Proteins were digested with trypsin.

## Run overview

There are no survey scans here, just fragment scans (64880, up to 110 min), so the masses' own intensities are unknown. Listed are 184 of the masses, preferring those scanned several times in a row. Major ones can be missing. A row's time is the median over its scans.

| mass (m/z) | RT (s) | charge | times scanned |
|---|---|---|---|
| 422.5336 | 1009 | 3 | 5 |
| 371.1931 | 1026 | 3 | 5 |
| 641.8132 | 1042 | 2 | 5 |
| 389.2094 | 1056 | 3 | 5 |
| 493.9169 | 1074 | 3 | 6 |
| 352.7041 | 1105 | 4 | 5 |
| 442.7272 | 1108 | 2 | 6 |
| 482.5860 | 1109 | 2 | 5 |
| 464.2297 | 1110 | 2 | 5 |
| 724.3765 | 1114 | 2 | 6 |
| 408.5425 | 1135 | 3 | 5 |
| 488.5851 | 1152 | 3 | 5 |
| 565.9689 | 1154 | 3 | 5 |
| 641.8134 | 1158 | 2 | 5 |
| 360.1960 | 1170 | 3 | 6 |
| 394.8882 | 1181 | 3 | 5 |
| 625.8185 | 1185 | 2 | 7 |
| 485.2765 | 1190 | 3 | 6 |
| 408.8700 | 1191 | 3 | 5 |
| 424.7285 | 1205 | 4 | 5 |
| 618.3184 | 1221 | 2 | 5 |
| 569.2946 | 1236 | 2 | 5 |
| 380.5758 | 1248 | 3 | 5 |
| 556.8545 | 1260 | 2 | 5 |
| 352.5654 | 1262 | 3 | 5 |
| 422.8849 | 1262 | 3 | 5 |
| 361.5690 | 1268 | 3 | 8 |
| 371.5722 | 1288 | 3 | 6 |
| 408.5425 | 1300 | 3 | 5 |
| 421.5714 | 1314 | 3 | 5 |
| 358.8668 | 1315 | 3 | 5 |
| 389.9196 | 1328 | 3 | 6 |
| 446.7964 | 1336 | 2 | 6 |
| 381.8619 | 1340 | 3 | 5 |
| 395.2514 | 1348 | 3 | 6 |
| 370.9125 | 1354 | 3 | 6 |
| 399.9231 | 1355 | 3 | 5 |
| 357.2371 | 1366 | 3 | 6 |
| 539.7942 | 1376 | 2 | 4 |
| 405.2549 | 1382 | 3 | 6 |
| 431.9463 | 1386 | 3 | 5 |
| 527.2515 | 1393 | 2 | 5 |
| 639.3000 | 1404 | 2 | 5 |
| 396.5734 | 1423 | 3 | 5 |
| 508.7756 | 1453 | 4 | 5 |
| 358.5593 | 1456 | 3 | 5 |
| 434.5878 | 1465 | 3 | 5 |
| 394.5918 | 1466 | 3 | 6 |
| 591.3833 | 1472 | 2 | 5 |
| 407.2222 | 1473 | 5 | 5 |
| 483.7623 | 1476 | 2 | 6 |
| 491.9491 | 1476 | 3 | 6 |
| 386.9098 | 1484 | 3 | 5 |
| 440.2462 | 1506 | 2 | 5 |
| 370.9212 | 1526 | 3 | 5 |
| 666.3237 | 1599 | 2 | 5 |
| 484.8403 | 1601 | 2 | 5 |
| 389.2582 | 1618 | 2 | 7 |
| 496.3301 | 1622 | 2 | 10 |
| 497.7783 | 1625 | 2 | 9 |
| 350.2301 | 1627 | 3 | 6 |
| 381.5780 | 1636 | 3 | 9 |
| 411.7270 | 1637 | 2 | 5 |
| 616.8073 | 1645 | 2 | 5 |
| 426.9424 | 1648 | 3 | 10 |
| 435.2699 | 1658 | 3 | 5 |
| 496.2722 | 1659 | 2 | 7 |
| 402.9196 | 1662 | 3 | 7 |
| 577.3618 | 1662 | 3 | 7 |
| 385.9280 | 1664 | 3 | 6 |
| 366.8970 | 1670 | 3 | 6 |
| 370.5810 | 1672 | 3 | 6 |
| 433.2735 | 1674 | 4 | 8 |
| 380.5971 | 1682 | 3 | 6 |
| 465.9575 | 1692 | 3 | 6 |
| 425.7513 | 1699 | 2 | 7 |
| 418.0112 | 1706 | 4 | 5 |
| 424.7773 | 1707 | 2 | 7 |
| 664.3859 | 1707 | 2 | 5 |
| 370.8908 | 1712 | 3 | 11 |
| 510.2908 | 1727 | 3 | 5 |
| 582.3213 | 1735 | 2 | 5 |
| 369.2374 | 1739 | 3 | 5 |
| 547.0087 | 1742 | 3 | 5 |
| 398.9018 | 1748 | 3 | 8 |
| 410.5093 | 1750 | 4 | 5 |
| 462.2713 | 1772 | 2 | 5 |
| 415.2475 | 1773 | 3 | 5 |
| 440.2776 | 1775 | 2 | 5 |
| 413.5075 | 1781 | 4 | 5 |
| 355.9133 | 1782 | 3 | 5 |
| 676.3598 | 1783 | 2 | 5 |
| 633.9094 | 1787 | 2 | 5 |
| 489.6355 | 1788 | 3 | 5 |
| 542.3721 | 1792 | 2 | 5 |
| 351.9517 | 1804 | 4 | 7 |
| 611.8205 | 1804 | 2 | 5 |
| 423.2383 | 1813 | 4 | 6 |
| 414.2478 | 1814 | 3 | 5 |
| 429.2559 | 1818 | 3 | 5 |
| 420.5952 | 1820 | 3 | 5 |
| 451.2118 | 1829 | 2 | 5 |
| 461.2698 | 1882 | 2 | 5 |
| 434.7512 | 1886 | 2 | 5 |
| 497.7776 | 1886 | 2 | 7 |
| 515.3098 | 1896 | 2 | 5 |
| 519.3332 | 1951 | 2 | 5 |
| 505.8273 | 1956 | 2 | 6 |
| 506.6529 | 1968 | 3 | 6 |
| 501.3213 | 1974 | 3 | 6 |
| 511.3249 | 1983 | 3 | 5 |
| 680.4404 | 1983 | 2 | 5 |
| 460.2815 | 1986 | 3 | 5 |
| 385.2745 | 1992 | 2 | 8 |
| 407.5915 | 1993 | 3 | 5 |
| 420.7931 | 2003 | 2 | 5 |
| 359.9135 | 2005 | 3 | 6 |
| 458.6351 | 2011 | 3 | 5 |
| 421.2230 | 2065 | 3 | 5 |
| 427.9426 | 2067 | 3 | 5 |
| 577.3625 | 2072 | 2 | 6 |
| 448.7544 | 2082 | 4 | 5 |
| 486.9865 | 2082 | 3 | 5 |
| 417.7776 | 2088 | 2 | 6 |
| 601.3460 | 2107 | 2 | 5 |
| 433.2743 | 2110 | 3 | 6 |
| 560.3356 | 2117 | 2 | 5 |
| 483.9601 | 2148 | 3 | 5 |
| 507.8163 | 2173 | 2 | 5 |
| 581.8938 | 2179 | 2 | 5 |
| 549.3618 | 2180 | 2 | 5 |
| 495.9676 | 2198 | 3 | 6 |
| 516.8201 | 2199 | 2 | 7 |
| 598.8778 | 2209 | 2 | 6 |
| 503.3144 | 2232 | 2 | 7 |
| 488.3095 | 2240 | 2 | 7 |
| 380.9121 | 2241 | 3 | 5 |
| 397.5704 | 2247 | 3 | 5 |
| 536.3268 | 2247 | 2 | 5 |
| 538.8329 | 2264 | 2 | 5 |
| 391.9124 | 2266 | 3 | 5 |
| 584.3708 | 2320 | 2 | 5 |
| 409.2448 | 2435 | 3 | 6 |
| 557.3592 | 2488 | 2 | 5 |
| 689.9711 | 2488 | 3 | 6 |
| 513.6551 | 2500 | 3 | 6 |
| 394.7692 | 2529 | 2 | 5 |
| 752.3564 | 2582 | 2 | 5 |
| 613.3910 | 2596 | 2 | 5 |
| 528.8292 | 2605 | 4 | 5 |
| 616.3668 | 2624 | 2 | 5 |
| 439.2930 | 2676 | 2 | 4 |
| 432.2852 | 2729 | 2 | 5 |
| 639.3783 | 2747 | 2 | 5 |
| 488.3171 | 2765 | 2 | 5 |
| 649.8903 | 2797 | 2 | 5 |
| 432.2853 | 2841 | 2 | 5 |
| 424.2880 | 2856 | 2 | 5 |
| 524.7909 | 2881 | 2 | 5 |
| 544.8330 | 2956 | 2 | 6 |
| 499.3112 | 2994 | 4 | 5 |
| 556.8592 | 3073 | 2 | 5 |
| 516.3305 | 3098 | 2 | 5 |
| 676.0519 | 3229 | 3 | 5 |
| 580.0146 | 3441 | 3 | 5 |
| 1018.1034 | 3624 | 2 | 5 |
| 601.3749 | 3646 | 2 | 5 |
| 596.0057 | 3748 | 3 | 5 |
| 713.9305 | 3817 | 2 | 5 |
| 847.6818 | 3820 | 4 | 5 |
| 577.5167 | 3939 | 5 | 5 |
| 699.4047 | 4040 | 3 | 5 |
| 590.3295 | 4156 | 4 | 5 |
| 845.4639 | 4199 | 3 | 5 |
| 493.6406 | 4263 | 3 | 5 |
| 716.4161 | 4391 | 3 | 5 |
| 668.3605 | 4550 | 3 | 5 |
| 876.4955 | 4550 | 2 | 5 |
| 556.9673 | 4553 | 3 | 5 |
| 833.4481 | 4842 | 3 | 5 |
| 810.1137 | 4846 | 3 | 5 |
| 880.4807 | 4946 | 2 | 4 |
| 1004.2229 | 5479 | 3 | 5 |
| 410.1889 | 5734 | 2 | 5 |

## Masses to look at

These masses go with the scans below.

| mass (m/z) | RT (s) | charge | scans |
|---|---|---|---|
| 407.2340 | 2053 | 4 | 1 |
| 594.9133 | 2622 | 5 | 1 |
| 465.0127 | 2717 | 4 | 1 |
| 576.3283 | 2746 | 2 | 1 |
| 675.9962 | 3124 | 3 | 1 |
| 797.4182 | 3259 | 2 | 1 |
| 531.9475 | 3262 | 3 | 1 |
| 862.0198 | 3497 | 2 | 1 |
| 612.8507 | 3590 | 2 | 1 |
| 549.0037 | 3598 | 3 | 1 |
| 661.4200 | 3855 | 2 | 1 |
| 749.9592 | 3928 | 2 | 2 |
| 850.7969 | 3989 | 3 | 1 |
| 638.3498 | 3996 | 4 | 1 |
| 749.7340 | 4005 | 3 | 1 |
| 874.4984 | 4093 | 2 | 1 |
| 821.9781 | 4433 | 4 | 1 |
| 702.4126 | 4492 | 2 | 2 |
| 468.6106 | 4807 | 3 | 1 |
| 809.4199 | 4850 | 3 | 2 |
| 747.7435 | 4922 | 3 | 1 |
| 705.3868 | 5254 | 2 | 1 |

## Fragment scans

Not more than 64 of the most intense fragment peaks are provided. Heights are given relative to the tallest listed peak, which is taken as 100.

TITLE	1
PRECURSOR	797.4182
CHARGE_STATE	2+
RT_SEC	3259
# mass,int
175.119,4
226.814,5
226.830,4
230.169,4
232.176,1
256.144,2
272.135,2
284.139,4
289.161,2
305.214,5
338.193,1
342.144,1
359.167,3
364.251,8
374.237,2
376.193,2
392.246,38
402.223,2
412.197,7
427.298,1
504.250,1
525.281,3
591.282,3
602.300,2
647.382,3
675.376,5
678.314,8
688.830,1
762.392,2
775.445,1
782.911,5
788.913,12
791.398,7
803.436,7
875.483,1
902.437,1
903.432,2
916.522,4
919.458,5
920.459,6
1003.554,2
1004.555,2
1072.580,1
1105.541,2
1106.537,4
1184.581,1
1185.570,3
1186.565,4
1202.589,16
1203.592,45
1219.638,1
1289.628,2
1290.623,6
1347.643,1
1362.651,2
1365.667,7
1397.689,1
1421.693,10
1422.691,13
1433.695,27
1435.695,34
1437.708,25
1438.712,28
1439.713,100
Ions assigned: 175.119 (y1 +R); 289.161 (y2 +N); 376.193 (y3 +S); 504.250 (y4 +Q); 591.282 (y5 +S); 678.314 (y6 +S); 791.398 (y7 +L); 919.458 (y8 +Q); 1105.541 (y9 +W); 1202.589 (y10 +P); 392.246 (b1 +[+304.2071]-S); 675.376 (b3 +PW); 803.436 (b4 +Q); 916.522 (b5 +L); 1003.554 (b6 +S); 272.135 (y2-NH3); 359.167 (y3-NH3); 902.437 (y8-NH3); 1184.581 (y10-H2O); 1185.570 (y10-NH3); 1072.580 (b7-H2O); 364.251 (a1); 647.382 (a3); 775.445 (a4); 788.913 (p-NH3(2+)); 412.197 (int(PWQ)); 525.281 (int(PWQL)); 305.214 (tag ion); 920.459 (y8 M+1); 1004.555 (b6 M+1); 1186.565 (y10-NH3 M+1)
Candidate sequences:
* [+304.2071]-SPWQLSSQSNR: very strong, 99%

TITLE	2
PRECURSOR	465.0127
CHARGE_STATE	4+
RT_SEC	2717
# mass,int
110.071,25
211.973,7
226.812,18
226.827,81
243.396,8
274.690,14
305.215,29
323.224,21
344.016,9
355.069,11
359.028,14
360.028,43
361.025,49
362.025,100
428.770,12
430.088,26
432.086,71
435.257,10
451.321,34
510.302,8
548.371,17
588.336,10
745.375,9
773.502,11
Ions assigned: no assignments
Candidate sequences: unknown

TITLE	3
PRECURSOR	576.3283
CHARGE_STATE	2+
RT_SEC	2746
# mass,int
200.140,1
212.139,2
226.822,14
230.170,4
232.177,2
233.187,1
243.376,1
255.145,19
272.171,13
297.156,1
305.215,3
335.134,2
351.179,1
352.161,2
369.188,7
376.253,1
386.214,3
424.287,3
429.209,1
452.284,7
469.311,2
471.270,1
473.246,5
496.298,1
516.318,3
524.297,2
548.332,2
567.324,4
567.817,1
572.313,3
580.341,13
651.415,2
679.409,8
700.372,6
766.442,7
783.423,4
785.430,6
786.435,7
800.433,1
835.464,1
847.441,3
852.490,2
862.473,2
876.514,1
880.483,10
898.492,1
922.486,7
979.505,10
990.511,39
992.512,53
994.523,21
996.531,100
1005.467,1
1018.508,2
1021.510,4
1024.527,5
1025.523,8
Ions assigned: 272.171 (y2 +PR); 386.214 (y3 +N); 473.246 (y4 +S); 572.313 (y5 +V); 700.372 (y6 +Q); 452.284 (b1 +[+304.2071]-F); 580.341 (b2 +Q); 679.409 (b3 +V); 766.442 (b4 +S); 880.483 (b5 +N); 255.145 (y2-NH3); 369.188 (y3-NH3); 862.473 (b5-H2O); 424.287 (a1); 651.415 (a3); 852.490 (a5); 567.324 (p-H2O(2+)); 567.817 (p-NH3(2+)); 429.209 (int(QVSN)); 305.215 (tag ion)
Candidate sequences:
* [+304.2071]-FQVSNPR: very strong, 99%

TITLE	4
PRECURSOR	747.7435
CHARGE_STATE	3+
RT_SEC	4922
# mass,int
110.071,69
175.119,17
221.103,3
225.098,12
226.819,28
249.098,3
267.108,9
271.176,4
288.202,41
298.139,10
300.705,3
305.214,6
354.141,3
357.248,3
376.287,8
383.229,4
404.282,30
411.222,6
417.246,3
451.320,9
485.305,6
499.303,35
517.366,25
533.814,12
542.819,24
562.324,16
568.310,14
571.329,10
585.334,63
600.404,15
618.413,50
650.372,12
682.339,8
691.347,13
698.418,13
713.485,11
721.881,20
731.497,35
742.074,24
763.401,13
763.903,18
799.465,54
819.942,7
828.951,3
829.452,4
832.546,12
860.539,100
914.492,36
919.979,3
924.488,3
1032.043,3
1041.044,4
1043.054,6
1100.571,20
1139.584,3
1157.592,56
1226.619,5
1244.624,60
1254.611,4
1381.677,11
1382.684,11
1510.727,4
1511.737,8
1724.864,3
Ions assigned: 175.119 (y1 +R); 288.202 (y2 +I); 417.246 (y3 +E); 585.334 (y5 +PA); 698.418 (y6 +L); 799.465 (y7 +T); 914.492 (y8 +D); 1100.571 (y9 +W); 1157.592 (y10 +G); 1244.624 (y11 +S); 1381.677 (y12 +H); 691.347 (y12(2+)); 1510.727 (y13 +E); 1724.864 (y15 +TL); 404.282 (b1 +[+304.2071]-V); 517.366 (b2 +L); 618.413 (b3 +T); 731.497 (b4 +L); 860.539 (b5 +E); 499.303 (b6(2+) +H); 542.819 (b7(2+) +S); 571.329 (b8(2+) +G); 721.881 (b10(2+) +WD); 828.951 (b12(2+) +TL); 271.176 (y2-NH3); 568.310 (y5-NH3); 1139.584 (y10-H2O); 1226.619 (y11-H2O); 682.339 (y12-H2O(2+)); 600.404 (b3-H2O); 713.485 (b4-H2O); 533.814 (b7-H2O(2+)); 562.324 (b8-H2O(2+)); 763.401 (b11-H2O(2+)); 819.942 (b12-H2O(2+)); 376.287 (a1); 832.546 (a5); 742.074 (p-NH3(3+)); 225.098 (int(HS)); 249.098 (int(EH-H2O)); 267.108 (int(EH)); 298.139 (int(PAE)); 354.141 (int(EHS)); 383.229 (int(TLPA)); 411.222 (int(LPAE)); 110.071 (imm H); 305.214 (tag ion); 763.903 (b11-H2O(2+) M+1); 829.452 (b12(2+) M+1); 1382.684 (y12 M+1)
Candidate sequences:
* [+304.2071]-VLTLEHSGWDTLPAEIR: very strong, 99%

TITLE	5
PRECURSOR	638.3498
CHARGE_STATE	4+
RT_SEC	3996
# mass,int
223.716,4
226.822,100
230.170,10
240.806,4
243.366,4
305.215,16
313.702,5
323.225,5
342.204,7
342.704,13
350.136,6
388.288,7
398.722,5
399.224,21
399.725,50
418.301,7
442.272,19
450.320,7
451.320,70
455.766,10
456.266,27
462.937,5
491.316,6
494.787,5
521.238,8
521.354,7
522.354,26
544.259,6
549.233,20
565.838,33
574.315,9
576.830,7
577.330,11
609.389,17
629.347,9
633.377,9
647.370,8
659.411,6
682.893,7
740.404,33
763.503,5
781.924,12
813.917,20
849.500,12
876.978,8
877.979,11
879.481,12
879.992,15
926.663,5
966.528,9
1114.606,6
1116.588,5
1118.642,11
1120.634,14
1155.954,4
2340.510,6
Ions assigned: 451.320 (y1 +K[+304.2071]); 522.354 (y2 +A); 609.389 (y3 +S); 565.838 (b4(2+)); 647.370 (b5(2+) +Y); 682.893 (b6(2+) +A); 740.404 (b7(2+) +D); 813.917 (b8(2+) +M[+15.9949]); 350.136 (int(YAD)); 305.215 (tag ion)
Candidate sequences:
* [+304.2071]-ETYK[+304.2071]YADM[+15.9949]LAMSAK[+304.2071]: strong, 90%
* [+304.2071]-ETYK[+304.2071]YADMLAM[+15.9949]SAK[+304.2071]: very weak, 10%

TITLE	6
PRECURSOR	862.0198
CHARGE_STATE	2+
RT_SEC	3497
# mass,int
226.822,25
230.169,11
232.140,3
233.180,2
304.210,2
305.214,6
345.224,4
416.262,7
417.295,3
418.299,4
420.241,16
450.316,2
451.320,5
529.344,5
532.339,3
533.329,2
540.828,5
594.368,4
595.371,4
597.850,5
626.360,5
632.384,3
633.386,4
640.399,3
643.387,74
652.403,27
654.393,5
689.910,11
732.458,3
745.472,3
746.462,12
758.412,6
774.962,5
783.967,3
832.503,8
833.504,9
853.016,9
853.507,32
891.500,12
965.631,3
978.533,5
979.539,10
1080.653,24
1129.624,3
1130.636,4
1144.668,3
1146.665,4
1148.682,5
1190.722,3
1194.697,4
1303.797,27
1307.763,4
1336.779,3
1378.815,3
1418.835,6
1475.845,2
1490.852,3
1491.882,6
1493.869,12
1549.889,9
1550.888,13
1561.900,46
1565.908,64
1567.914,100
Ions assigned: 232.140 (y2 +GR); 345.224 (y3 +L); 416.262 (y4 +A); 529.344 (y5 +I); 643.387 (y6 +N); 758.412 (y7 +D); 1190.722 (y8 +K[+304.2071]); 1303.797 (y9 +L); 652.403 (y9(2+)); 420.241 (b1 +[+304.2071]-D); 533.329 (b2 +L); 965.631 (b3 +K[+304.2071]); 1080.653 (b4 +D); 1194.697 (b5 +N); 597.850 (b5(2+)); 1307.763 (b6 +I); 654.393 (b6(2+)); 1378.815 (b7 +A); 689.910 (b7(2+)); 1491.882 (b8 +L); 746.462 (b8(2+)); 774.962 (b9(2+) +G); 626.360 (y6-NH3); 853.016 (p-H2O(2+)); 853.507 (p-NH3(2+)); 305.214 (tag ion)
Candidate sequences:
* [+304.2071]-DLK[+304.2071]DNIALGR: very strong, 99%
Looks chimeric with: [+304.2071]-LNTLSPAEGSK[+304.2071]/2 at m/z 863.00, with 451.320 (y1); 532.339 (b2); 595.371 (y3); 633.386 (b3); 833.504 (b5); 979.539 (y7); 1130.636 (b8)

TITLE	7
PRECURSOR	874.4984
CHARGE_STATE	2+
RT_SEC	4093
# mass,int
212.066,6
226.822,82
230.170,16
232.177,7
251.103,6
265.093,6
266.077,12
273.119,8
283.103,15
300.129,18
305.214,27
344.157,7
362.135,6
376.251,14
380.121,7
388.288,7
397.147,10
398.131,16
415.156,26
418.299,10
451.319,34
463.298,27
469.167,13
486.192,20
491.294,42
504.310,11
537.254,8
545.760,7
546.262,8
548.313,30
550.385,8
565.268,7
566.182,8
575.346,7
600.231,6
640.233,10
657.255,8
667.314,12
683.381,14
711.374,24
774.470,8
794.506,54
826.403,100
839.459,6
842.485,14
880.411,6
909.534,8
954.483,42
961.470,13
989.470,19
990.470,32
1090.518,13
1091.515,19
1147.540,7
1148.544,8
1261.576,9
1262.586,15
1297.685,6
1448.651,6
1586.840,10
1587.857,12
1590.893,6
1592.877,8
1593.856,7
Ions assigned: 451.319 (y1 +K[+304.2071]); 550.385 (y2 +V); 794.506 (y4 +PF); 909.534 (y5 +D); 376.251 (b1 +[+304.2071]-A); 504.310 (b2 +Q); 575.346 (b3 +A); 839.459 (b5 +TY); 954.483 (b6 +D); 305.214 (tag ion)
Candidate sequences:
* [+304.2071]-AQATYDPFVK[+304.2071]: very strong, 99%

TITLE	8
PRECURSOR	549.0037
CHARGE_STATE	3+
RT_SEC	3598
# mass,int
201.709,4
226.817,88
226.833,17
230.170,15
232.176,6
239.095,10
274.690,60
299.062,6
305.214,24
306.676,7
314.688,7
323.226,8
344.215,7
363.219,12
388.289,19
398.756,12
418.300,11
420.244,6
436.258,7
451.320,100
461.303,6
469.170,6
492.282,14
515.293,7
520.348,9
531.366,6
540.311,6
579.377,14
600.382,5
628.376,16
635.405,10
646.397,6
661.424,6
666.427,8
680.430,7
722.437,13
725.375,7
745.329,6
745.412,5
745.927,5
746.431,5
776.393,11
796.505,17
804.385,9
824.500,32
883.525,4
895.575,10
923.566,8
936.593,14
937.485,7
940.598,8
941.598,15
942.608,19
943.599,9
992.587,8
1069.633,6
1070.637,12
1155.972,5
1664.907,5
Ions assigned: 451.320 (y1 +K[+304.2071]); 274.690 (y2(2+) +P); 635.405 (y3 +S); 722.437 (y4 +S); 515.293 (b5); 628.376 (b6 +I); 363.219 (b7(2+) +P); 824.500 (b8 +V); 923.566 (b9 +V); 992.587 (b10-H2O); 540.311 (b11-H2O(2+)); 600.382 (a6); 796.505 (a8); 895.575 (a9); 305.214 (tag ion)
Candidate sequences:
* SASIRIPVVSSPK[+304.2071]: very strong, 99%

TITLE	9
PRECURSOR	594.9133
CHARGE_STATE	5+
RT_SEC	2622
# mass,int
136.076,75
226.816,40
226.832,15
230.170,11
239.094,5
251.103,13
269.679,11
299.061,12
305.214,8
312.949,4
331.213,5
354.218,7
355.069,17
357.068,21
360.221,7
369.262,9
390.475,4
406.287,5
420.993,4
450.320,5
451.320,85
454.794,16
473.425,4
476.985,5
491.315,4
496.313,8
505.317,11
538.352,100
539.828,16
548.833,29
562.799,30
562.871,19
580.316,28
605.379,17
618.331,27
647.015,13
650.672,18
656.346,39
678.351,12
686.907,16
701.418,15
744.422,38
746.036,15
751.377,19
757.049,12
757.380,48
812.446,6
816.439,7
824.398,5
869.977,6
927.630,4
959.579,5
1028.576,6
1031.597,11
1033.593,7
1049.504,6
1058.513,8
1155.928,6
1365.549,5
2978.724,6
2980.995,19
Ions assigned: 451.320 (y1 +K[+304.2071]); 538.352 (y2 +S); 269.679 (y2(2+)); 701.418 (y3 +Y); 816.439 (y4 +D); 369.262 (b1(2+) +[+304.2071]-K[+304.2071]); 454.794 (b3(2+) +GN); 505.317 (b4(2+) +T); 548.833 (b5(2+) +S); 605.379 (b6(2+) +L); 686.907 (b7(2+) +Y); 744.422 (b8(2+) +D); 869.977 (b10(2+) +HN); 580.316 (b10(3+)); 618.331 (b11(3+) +N); 656.346 (b12(3+) +N); 757.380 (b15(3+) +TSD); 496.313 (b4-H2O(2+)); 539.828 (b5-H2O(2+)); 251.103 (int(YS)); 136.076 (imm Y); 305.214 (tag ion)
Candidate sequences:
* [+304.2071]-K[+304.2071]GNTSLYDHNNNTSDYSK[+304.2071]: very strong, 99%

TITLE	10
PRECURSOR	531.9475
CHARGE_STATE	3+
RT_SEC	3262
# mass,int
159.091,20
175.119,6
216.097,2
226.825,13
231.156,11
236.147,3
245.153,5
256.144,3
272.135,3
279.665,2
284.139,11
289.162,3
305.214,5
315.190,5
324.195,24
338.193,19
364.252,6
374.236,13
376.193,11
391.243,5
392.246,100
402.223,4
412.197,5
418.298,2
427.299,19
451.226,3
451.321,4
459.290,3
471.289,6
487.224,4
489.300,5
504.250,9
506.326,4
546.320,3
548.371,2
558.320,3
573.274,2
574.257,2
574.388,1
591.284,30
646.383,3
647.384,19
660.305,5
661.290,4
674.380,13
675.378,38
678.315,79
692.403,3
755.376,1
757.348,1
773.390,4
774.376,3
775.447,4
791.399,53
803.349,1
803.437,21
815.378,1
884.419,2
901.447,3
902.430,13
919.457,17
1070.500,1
Same neutral mass as scan 1, at another charge and at about the same time. Shared peaks include scan 1's y1, y2, y3, y4, y5, y6, y7 and y8.
Ions assigned: 175.119 (y1 +R); 289.162 (y2 +N); 376.193 (y3 +S); 504.250 (y4 +Q); 591.284 (y5 +S); 678.315 (y6 +S); 791.399 (y7 +L); 919.457 (y8 +Q); 392.246 (b1 +[+304.2071]-S); 489.300 (b2 +P); 675.378 (b3 +W); 803.437 (b4 +Q); 272.135 (y2-NH3); 487.224 (y4-NH3); 573.274 (y5-H2O); 574.257 (y5-NH3); 660.305 (y6-H2O); 661.290 (y6-NH3); 773.390 (y7-H2O); 774.376 (y7-NH3); 901.447 (y8-H2O); 902.430 (y8-NH3); 451.226 (y8-H2O(2+)); 471.289 (b2-H2O); 364.252 (a1); 647.384 (a3); 216.097 (int(SQ)); 256.144 (int(PW-CO)); 284.139 (int(PW)); 412.197 (int(PWQ)); 159.091 (imm W); 305.214 (tag ion)
Candidate sequences:
* [+304.2071]-SPWQLSSQSNR: very strong, 99%

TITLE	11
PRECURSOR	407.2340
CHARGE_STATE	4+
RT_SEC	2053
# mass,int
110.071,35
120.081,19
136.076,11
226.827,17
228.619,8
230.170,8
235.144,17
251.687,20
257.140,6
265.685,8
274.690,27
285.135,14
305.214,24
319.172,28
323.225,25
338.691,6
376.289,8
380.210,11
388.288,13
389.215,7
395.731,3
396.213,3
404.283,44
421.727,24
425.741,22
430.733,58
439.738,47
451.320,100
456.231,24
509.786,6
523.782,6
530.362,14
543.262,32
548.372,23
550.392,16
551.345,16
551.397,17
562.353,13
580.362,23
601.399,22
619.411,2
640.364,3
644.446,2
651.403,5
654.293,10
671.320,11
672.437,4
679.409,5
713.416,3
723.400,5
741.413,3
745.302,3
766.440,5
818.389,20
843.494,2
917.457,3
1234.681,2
Ions assigned: 451.320 (y1 +K[+304.2071]); 580.362 (y2 +E); 651.403 (y3 +A); 338.691 (b3(2+) +[+304.2071]-HFS); 389.215 (b4(2+) +T); 439.738 (b5(2+) +T); 523.782 (b7(2+) +PA); 562.353 (y2-H2O); 380.210 (b4-H2O(2+)); 430.733 (b5-H2O(2+)); 110.071 (imm H); 120.081 (imm F); 305.214 (tag ion)
Candidate sequences:
* [+304.2071]-HFSTTPAEK[+304.2071]: very strong, 99%
Looks chimeric with: [+304.2071]-VFQSHSGR/3 at m/z 407.89, with 319.172 (y3); 456.231 (y4); 543.262 (y5); 671.320 (y6); 679.409 (b3); 766.440 (b4); 818.389 (y7)

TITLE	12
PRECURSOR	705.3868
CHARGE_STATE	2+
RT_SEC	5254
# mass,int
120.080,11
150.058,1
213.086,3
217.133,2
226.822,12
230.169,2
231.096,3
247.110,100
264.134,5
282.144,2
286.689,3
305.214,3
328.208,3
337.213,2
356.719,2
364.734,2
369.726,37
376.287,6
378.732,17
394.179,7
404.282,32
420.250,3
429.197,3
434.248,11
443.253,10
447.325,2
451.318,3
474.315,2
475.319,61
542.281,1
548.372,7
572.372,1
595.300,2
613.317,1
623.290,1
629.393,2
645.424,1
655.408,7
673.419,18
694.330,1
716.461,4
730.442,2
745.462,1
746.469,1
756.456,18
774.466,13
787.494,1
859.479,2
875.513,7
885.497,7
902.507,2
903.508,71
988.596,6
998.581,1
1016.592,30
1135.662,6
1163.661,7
Ions assigned: 150.058 (y1 +M); 247.110 (y2 +P); 394.179 (y3 +F); 404.282 (b1 +[+304.2071]-V); 475.319 (b2 +A); 572.372 (b3 +P); 673.419 (b4 +T); 774.466 (b5 +T); 903.508 (b6 +E); 1016.592 (b7 +L); 1163.661 (b8 +F); 655.408 (b4-H2O); 756.456 (b5-H2O); 885.497 (b6-H2O); 998.581 (b7-H2O); 376.287 (a1); 447.325 (a2); 645.424 (a4); 746.469 (a5); 875.513 (a6); 988.596 (a7); 1135.662 (a8); 213.086 (int(TE-H2O)); 231.096 (int(TE)); 429.197 (int(PTTE)); 542.281 (int(PTTEL)); 120.080 (imm F); 305.214 (tag ion)
Candidate sequences:
* [+304.2071]-VAPTTELFPM: very strong, 99%

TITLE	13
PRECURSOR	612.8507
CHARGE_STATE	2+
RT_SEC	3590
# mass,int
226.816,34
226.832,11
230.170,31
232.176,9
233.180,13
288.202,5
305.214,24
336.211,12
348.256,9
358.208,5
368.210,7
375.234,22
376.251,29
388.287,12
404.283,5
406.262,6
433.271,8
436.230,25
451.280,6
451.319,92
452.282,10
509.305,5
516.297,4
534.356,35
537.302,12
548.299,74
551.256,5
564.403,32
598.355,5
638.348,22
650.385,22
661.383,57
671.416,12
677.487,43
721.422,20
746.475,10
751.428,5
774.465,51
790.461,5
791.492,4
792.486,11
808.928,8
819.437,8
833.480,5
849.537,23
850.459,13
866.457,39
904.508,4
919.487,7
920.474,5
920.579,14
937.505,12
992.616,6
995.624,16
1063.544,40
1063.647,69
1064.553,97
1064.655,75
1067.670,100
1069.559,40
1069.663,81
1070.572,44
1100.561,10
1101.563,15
Ions assigned: 288.202 (y2 +LR); 375.234 (y3 +S); 819.437 (y7); 406.262 (b1 +[+304.2071]-T); 537.302 (b2 +M); 650.385 (b3 +L); 721.422 (b4 +A); 850.459 (b5 +E); 937.505 (b6 +S); 358.208 (y3-NH3); 919.487 (b6-H2O); 509.305 (a2); 305.214 (tag ion)
Candidate sequences:
* [+304.2071]-TMLAESLR: strong, 90%

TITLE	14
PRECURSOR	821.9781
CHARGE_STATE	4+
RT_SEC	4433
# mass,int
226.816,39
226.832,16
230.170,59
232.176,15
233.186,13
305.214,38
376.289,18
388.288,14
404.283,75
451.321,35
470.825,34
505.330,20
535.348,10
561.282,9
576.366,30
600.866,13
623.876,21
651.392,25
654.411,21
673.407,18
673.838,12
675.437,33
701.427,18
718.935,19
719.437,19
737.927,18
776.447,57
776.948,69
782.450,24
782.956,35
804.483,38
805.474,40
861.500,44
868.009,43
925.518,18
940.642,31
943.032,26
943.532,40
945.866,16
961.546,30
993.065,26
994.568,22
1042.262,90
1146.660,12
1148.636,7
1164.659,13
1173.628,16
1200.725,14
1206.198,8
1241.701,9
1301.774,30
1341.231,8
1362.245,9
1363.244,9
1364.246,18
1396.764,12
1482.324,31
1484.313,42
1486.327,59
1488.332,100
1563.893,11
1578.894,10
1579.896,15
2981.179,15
Ions assigned: 451.321 (y1 +K[+304.2071]); 940.642 (y3 +GK[+304.2071]); 470.825 (y3(2+)); 535.348 (y4(2+) +E); 1200.725 (y5 +M); 600.866 (y5(2+)); 1301.774 (y6 +T); 651.392 (y6(2+)); 1563.893 (y8 +YV); 782.450 (y8(2+)); 404.283 (b1 +[+304.2071]-V); 505.330 (b2 +T); 576.366 (b3 +A); 675.437 (b4 +V); 804.483 (b5 +E); 654.411 (b7(2+) +AK[+304.2071]); 718.935 (b8(2+) +E); 776.447 (b9(2+) +D); 861.500 (b11(2+) +GI); 943.032 (b12(2+) +Y); 376.289 (a1); 305.214 (tag ion); 719.437 (b8(2+) M+1); 776.948 (b9(2+) M+1); 782.956 (y8(2+) M+1); 943.532 (b12(2+) M+1)
Candidate sequences:
* [+304.2071]-VTAVEAK[+304.2071]EDGIYVTMEGK[+304.2071]K[+304.2071]: very strong, 99%

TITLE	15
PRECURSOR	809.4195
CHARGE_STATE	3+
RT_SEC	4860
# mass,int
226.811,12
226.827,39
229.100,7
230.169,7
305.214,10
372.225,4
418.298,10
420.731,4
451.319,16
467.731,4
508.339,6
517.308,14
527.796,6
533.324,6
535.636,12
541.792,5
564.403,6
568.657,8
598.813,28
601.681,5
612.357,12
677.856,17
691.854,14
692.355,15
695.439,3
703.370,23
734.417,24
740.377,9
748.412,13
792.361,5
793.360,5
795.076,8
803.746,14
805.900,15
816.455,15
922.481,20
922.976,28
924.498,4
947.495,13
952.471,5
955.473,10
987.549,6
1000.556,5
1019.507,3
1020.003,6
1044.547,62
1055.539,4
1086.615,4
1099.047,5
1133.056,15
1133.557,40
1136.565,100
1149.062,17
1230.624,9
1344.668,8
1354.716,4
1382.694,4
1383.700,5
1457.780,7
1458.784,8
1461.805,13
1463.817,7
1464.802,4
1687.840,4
Ions assigned: 517.308 (y4); 703.370 (y6 +GE); 816.455 (y7 +I); 947.495 (y8 +M); 1044.547 (y9 +P); 1230.624 (y10 +W); 1344.668 (y11 +N); 1687.840 (y14 +ETL); 922.481 (y15(2+) +R); 541.792 (b6(2+)); 598.813 (b7(2+) +N); 1382.694 (b8 +W); 691.854 (b8(2+)); 740.377 (b9(2+) +P); 805.900 (b10(2+) +M); 955.473 (b13(2+) +IGE); 1019.507 (b14(2+) +Q); 372.225 (y3-NH3); 952.471 (b5-NH3); 803.746 (p-NH3(3+)); 305.214 (tag ion); 692.355 (b8(2+) M+1); 922.976 (y15(2+) M+1); 1020.003 (b14(2+) M+1); 1383.700 (b8 M+1)
Candidate sequences:
* [+304.2071]-YDRETLNWPMIGEQLTR: very strong, 99%
Looks chimeric with: [+304.2071]-LDVEYMIK[+304.2071]/2 at m/z 809.97, with 451.319 (y1); 533.324 (b2); 564.403 (y2); 695.439 (y3); 924.498 (b5); 987.549 (y5); 1055.539 (b6); 1086.615 (y6)

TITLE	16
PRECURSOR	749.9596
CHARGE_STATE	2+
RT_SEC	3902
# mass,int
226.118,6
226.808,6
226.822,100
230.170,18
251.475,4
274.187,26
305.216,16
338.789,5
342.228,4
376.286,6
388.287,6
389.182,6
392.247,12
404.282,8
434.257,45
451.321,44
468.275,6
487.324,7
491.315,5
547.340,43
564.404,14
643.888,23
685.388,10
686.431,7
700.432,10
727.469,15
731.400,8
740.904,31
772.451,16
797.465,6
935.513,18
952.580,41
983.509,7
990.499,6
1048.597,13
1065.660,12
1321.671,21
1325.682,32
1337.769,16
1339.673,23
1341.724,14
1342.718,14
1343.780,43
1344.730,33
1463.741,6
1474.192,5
Ions assigned: 451.321 (y1 +K[+304.2071]); 564.404 (y2 +I); 727.469 (y3 +Y); 952.580 (y5 +PQ); 1065.660 (y6 +L); 434.257 (b1 +[+304.2071]-E); 547.340 (b2 +L); 772.451 (b4 +PQ); 935.513 (b5 +Y); 1048.597 (b6 +I); 468.275 (y5-NH3(2+)); 389.182 (int(PQY)); 305.216 (tag ion)
Candidate sequences:
* [+304.2071]-ELPQYIK[+304.2071]: very strong, 98%

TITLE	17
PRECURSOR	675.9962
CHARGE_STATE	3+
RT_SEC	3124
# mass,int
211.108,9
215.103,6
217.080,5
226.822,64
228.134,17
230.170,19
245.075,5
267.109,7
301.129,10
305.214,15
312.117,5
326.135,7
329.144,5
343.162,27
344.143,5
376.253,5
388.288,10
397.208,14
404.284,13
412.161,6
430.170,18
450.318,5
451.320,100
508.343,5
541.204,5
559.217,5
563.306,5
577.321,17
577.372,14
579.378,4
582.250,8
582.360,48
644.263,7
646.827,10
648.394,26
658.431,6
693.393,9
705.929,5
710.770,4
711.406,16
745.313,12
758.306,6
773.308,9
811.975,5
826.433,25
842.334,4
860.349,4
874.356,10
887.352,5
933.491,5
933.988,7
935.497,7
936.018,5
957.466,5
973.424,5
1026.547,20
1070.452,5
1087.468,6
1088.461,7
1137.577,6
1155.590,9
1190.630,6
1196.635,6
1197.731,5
Ions assigned: 451.320 (y1 +K[+304.2071]); 582.360 (y2 +M); 711.406 (y3 +E); 826.433 (y4 +D); 1026.547 (y6 +SI); 1155.590 (y7 +E); 646.827 (y8(2+) +H); 228.134 (b2 +LN); 343.162 (b3 +D); 1087.468 (b9); 693.393 (y3-H2O); 1137.577 (y7-H2O); 211.108 (b2-NH3); 326.135 (b3-NH3); 1070.452 (b9-NH3); 215.103 (int(DV)); 217.080 (int(ES)); 245.075 (int(DE)); 267.109 (int(HE)); 301.129 (int(YH)); 329.144 (int(NDV)); 344.143 (int(DVE)); 412.161 (int(EYH-H2O)); 430.170 (int(EYH)); 559.217 (int(EYHE)); 305.214 (tag ion)
Candidate sequences:
* LNDVEYHESIDEMK[+304.2071]: very strong, 99%

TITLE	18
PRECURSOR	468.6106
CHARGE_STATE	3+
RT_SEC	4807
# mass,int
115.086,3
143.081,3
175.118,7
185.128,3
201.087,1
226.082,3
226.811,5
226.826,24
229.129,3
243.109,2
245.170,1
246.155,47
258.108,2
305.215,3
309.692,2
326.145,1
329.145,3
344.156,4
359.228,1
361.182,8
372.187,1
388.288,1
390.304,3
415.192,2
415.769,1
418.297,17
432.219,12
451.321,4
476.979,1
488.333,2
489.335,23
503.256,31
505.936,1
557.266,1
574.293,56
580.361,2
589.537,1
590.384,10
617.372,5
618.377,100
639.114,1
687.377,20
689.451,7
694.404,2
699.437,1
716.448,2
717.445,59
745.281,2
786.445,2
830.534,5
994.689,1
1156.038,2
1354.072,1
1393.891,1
Ions assigned: 175.118 (y1 +R); 246.155 (y2 +A); 361.182 (y3 +N[+0.9840]); 432.219 (y4 +A); 503.256 (y5 +A); 574.293 (y6 +A); 687.377 (y7 +L); 786.445 (y8 +V); 418.297 (b1 +[+304.2071]-L); 489.335 (b2 +A); 618.377 (b3 +E); 717.445 (b4 +V); 830.534 (b5 +L); 229.129 (y2-NH3); 344.156 (y3-NH3); 415.192 (y4-NH3); 557.266 (y6-NH3); 699.437 (b4-H2O); 390.304 (a1); 590.384 (a3); 689.451 (a4); 115.086 (int(AA-CO)); 143.081 (int(AA)); 185.128 (int(LA)); 201.087 (int(AE)); 258.108 (int(AAN[+0.9840])); 329.145 (int(AAAN[+0.9840])); 305.215 (tag ion)
Candidate sequences:
* [+304.2071]-LAEVLAAAN[+0.9840]AR: very strong, 99%

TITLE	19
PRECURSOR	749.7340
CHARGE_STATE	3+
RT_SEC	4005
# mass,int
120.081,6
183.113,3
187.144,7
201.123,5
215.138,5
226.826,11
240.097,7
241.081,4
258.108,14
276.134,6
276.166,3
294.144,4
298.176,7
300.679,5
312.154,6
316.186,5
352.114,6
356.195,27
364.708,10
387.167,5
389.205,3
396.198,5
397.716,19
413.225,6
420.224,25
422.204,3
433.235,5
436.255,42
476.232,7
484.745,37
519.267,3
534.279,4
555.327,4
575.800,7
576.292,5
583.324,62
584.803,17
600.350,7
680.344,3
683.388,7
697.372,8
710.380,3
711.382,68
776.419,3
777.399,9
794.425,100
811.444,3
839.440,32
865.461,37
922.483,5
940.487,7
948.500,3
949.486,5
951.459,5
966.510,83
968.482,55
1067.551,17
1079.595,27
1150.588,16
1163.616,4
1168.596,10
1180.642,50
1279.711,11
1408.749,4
Ions assigned: 276.166 (y2 +TR); 413.225 (y3 +H); 697.372 (y6 +NGL); 794.425 (y7 +P); 397.716 (y7(2+)); 865.461 (y8 +A); 433.235 (y8(2+)); 966.510 (y9 +T); 1079.595 (y10 +I); 1180.642 (y11 +T); 1279.711 (y12 +V); 1408.749 (y13 +E); 436.255 (b1 +[+304.2071]-M); 583.324 (b2 +F); 711.382 (b3 +Q); 839.440 (b4 +Q); 968.482 (b5 +E); 1067.551 (b6 +V); 1168.596 (b7 +T); 396.198 (y3-NH3); 680.344 (y6-NH3); 776.419 (y7-H2O); 777.399 (y7-NH3); 389.205 (y7-NH3(2+)); 948.500 (y9-H2O); 949.486 (y9-NH3); 1163.616 (y11-NH3); 951.459 (b5-NH3); 1150.588 (b7-H2O); 555.327 (a2); 683.388 (a3); 811.444 (a4); 940.487 (a5); 183.113 (int(VT-H2O)); 187.144 (int(TI-CO)); 201.123 (int(VT)); 215.138 (int(TI)); 240.097 (int(QE-H2O)); 258.108 (int(QE)); 276.134 (int(FQ)); 298.176 (int(TIT-H2O)); 316.186 (int(TIT)); 519.267 (int(PNGLH)); 120.081 (imm F)
Candidate sequences:
* [+304.2071]-MFQQEVTITAPNGLHTR: very strong, 99%

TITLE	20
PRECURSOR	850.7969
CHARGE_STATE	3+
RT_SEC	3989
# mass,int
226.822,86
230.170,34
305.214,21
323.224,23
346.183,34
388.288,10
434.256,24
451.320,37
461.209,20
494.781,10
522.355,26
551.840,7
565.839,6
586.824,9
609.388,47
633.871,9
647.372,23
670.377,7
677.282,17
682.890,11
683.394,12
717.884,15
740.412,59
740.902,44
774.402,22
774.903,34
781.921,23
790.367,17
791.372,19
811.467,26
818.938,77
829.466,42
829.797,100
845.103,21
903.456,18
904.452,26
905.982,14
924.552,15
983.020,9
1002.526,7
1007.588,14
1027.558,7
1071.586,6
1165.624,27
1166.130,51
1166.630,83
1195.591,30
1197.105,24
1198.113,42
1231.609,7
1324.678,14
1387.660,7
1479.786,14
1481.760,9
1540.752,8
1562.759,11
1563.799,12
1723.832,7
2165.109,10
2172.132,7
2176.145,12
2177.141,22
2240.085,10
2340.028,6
The same neutral mass as scan 5, at another charge and at about the same time. Shared peaks include scan 5's b4(2+), b5(2+), b6(2+), y1, y2 and y3.
Ions assigned: 451.320 (y1 +K[+304.2071]); 522.355 (y2 +A); 609.388 (y3 +S); 811.467 (y5 +AM); 924.552 (y6 +L); 1071.586 (y7 +M[+15.9949]); 434.256 (b1 +[+304.2071]-E); 565.839 (b4(2+) +TYK[+304.2071]); 647.372 (b5(2+) +Y); 682.890 (b6(2+) +A); 1479.786 (b7 +D); 905.982 (b10(2+) +M[+15.9949]LA); 1007.588 (y7-CH4SO); 670.377 (a3); 829.466 (p-CH4SO(3+)); 305.214 (tag ion); 683.394 (b6(2+) M+1); 829.797 (p-CH4SO(3+) M+1)
Candidate sequences:
* [+304.2071]-ETYK[+304.2071]YADM[+15.9949]LAMSAK[+304.2071]: very strong, 99%

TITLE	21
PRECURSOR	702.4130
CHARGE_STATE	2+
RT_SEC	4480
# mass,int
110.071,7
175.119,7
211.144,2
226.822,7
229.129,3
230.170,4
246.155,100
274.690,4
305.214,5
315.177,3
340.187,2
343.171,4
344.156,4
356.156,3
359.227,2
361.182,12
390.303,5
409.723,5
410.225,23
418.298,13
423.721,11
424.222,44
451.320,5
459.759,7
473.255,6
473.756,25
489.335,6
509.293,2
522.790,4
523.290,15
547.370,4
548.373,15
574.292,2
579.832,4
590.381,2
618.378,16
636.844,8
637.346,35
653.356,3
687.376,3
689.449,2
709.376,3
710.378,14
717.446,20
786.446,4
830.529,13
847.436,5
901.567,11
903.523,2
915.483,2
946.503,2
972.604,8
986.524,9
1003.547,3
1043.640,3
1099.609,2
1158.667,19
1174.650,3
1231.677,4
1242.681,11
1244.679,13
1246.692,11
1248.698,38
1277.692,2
Same neutral mass as scan 18, in a different charge state, but 5 min earlier. The peaks in common include that scan's b4, b5, y1, y2, y3, y6, y7 and y8.
Ions assigned: 175.119 (y1 +R); 246.155 (y2 +A); 361.182 (y3 +N[+0.9840]); 574.292 (y6 +AAA); 687.376 (y7 +L); 786.446 (y8 +V); 915.483 (y9 +E); 986.524 (y10 +A); 418.298 (b1 +[+304.2071]-L); 489.335 (b2 +A); 618.378 (b3 +E); 717.446 (b4 +V); 830.529 (b5 +L); 901.567 (b6 +A); 972.604 (b7 +A); 1043.640 (b8 +A); 1158.667 (b9 +N[+0.9840]); 229.129 (y2-NH3); 343.171 (y3-H2O); 344.156 (y3-NH3); 390.303 (a1); 590.381 (a3); 689.449 (a4); 305.214 (tag ion)
Candidate sequences:
* [+304.2071]-LAEVLAAAN[+0.9840]AR: very strong, 99%

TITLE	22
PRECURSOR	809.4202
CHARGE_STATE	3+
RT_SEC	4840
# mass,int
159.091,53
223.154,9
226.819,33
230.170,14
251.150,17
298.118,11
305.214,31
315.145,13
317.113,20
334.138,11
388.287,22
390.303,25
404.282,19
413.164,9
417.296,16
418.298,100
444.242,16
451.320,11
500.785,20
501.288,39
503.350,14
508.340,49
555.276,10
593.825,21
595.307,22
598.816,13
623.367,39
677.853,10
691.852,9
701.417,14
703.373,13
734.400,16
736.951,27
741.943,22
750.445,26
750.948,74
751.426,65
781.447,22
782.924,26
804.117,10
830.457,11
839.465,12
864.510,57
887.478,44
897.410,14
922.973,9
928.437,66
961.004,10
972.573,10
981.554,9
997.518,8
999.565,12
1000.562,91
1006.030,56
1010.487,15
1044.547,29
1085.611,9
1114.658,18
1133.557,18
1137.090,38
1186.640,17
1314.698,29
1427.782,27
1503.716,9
Same precursor as scan 15 and at about the same time. Shared peaks include that scan's b7(2+), b8(2+), y6 and y9.
Ions assigned: 703.373 (y6); 1044.547 (y9 +PMI); 598.816 (b7(2+)); 691.852 (b8(2+) +W); 1010.487 (b14-H2O(2+)); 159.091 (imm W); 305.214 (tag ion)
Candidate sequences:
* [+304.2071]-YDRETLNWPMIGEQLTR: weak, 60%

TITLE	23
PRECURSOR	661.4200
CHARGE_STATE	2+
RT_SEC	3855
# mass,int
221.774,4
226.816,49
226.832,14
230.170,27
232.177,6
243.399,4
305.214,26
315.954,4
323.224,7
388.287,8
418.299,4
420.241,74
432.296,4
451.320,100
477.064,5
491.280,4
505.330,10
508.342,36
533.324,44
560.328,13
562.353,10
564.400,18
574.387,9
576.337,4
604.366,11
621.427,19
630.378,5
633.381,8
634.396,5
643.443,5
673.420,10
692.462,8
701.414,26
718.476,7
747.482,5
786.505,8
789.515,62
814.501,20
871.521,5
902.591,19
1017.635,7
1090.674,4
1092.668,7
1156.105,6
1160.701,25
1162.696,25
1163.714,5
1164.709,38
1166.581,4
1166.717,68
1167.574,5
Ions assigned: 451.320 (y1 +K[+304.2071]); 508.342 (y2 +G); 621.427 (y3 +L); 692.462 (y4 +A); 789.515 (y5 +P); 902.591 (y6 +L); 420.241 (b1 +[+304.2071]-D); 533.324 (b2 +L); 630.378 (b3 +P); 701.414 (b4 +A); 814.501 (b5 +L); 871.521 (b6 +G); 505.330 (a2); 673.420 (a4); 786.505 (a5); 305.214 (tag ion)
Candidate sequences:
* [+304.2071]-DLPALGK[+304.2071]: very strong, 99%

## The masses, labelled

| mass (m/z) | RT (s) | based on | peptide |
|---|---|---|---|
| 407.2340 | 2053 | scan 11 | [+304.2071]-HFSTTPAEK[+304.2071] |
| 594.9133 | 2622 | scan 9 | [+304.2071]-K[+304.2071]GNTSLYDHNNNTSDYSK[+304.2071] |
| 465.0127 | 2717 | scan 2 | unknown |
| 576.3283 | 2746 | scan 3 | [+304.2071]-FQVSNPR |
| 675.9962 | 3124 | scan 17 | LNDVEYHESIDEMK[+304.2071] |
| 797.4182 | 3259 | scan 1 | [+304.2071]-SPWQLSSQSNR |
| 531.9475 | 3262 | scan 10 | [+304.2071]-SPWQLSSQSNR |
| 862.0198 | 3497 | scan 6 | [+304.2071]-DLK[+304.2071]DNIALGR |
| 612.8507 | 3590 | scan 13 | [+304.2071]-TMLAESLR |
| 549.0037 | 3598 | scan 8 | SASIRIPVVSSPK[+304.2071] |
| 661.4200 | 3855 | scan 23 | [+304.2071]-DLPALGK[+304.2071] |
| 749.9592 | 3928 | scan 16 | [+304.2071]-ELPQYIK[+304.2071] |
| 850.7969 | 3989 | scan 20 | [+304.2071]-ETYK[+304.2071]YADM[+15.9949]LAMSAK[+304.2071] |
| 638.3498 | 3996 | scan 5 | [+304.2071]-ETYK[+304.2071]YADM[+15.9949]LAMSAK[+304.2071] (site uncertain) |
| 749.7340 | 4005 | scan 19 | [+304.2071]-MFQQEVTITAPNGLHTR |
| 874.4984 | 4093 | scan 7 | [+304.2071]-AQATYDPFVK[+304.2071] |
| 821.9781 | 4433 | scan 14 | [+304.2071]-VTAVEAK[+304.2071]EDGIYVTMEGK[+304.2071]K[+304.2071] |
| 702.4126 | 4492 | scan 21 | [+304.2071]-LAEVLAAAN[+0.9840]AR |
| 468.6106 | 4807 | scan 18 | [+304.2071]-LAEVLAAAN[+0.9840]AR |
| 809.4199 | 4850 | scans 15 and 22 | [+304.2071]-YDRETLNWPMIGEQLTR |
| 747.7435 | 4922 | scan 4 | [+304.2071]-VLTLEHSGWDTLPAEIR |
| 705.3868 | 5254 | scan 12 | [+304.2071]-VAPTTELFPM |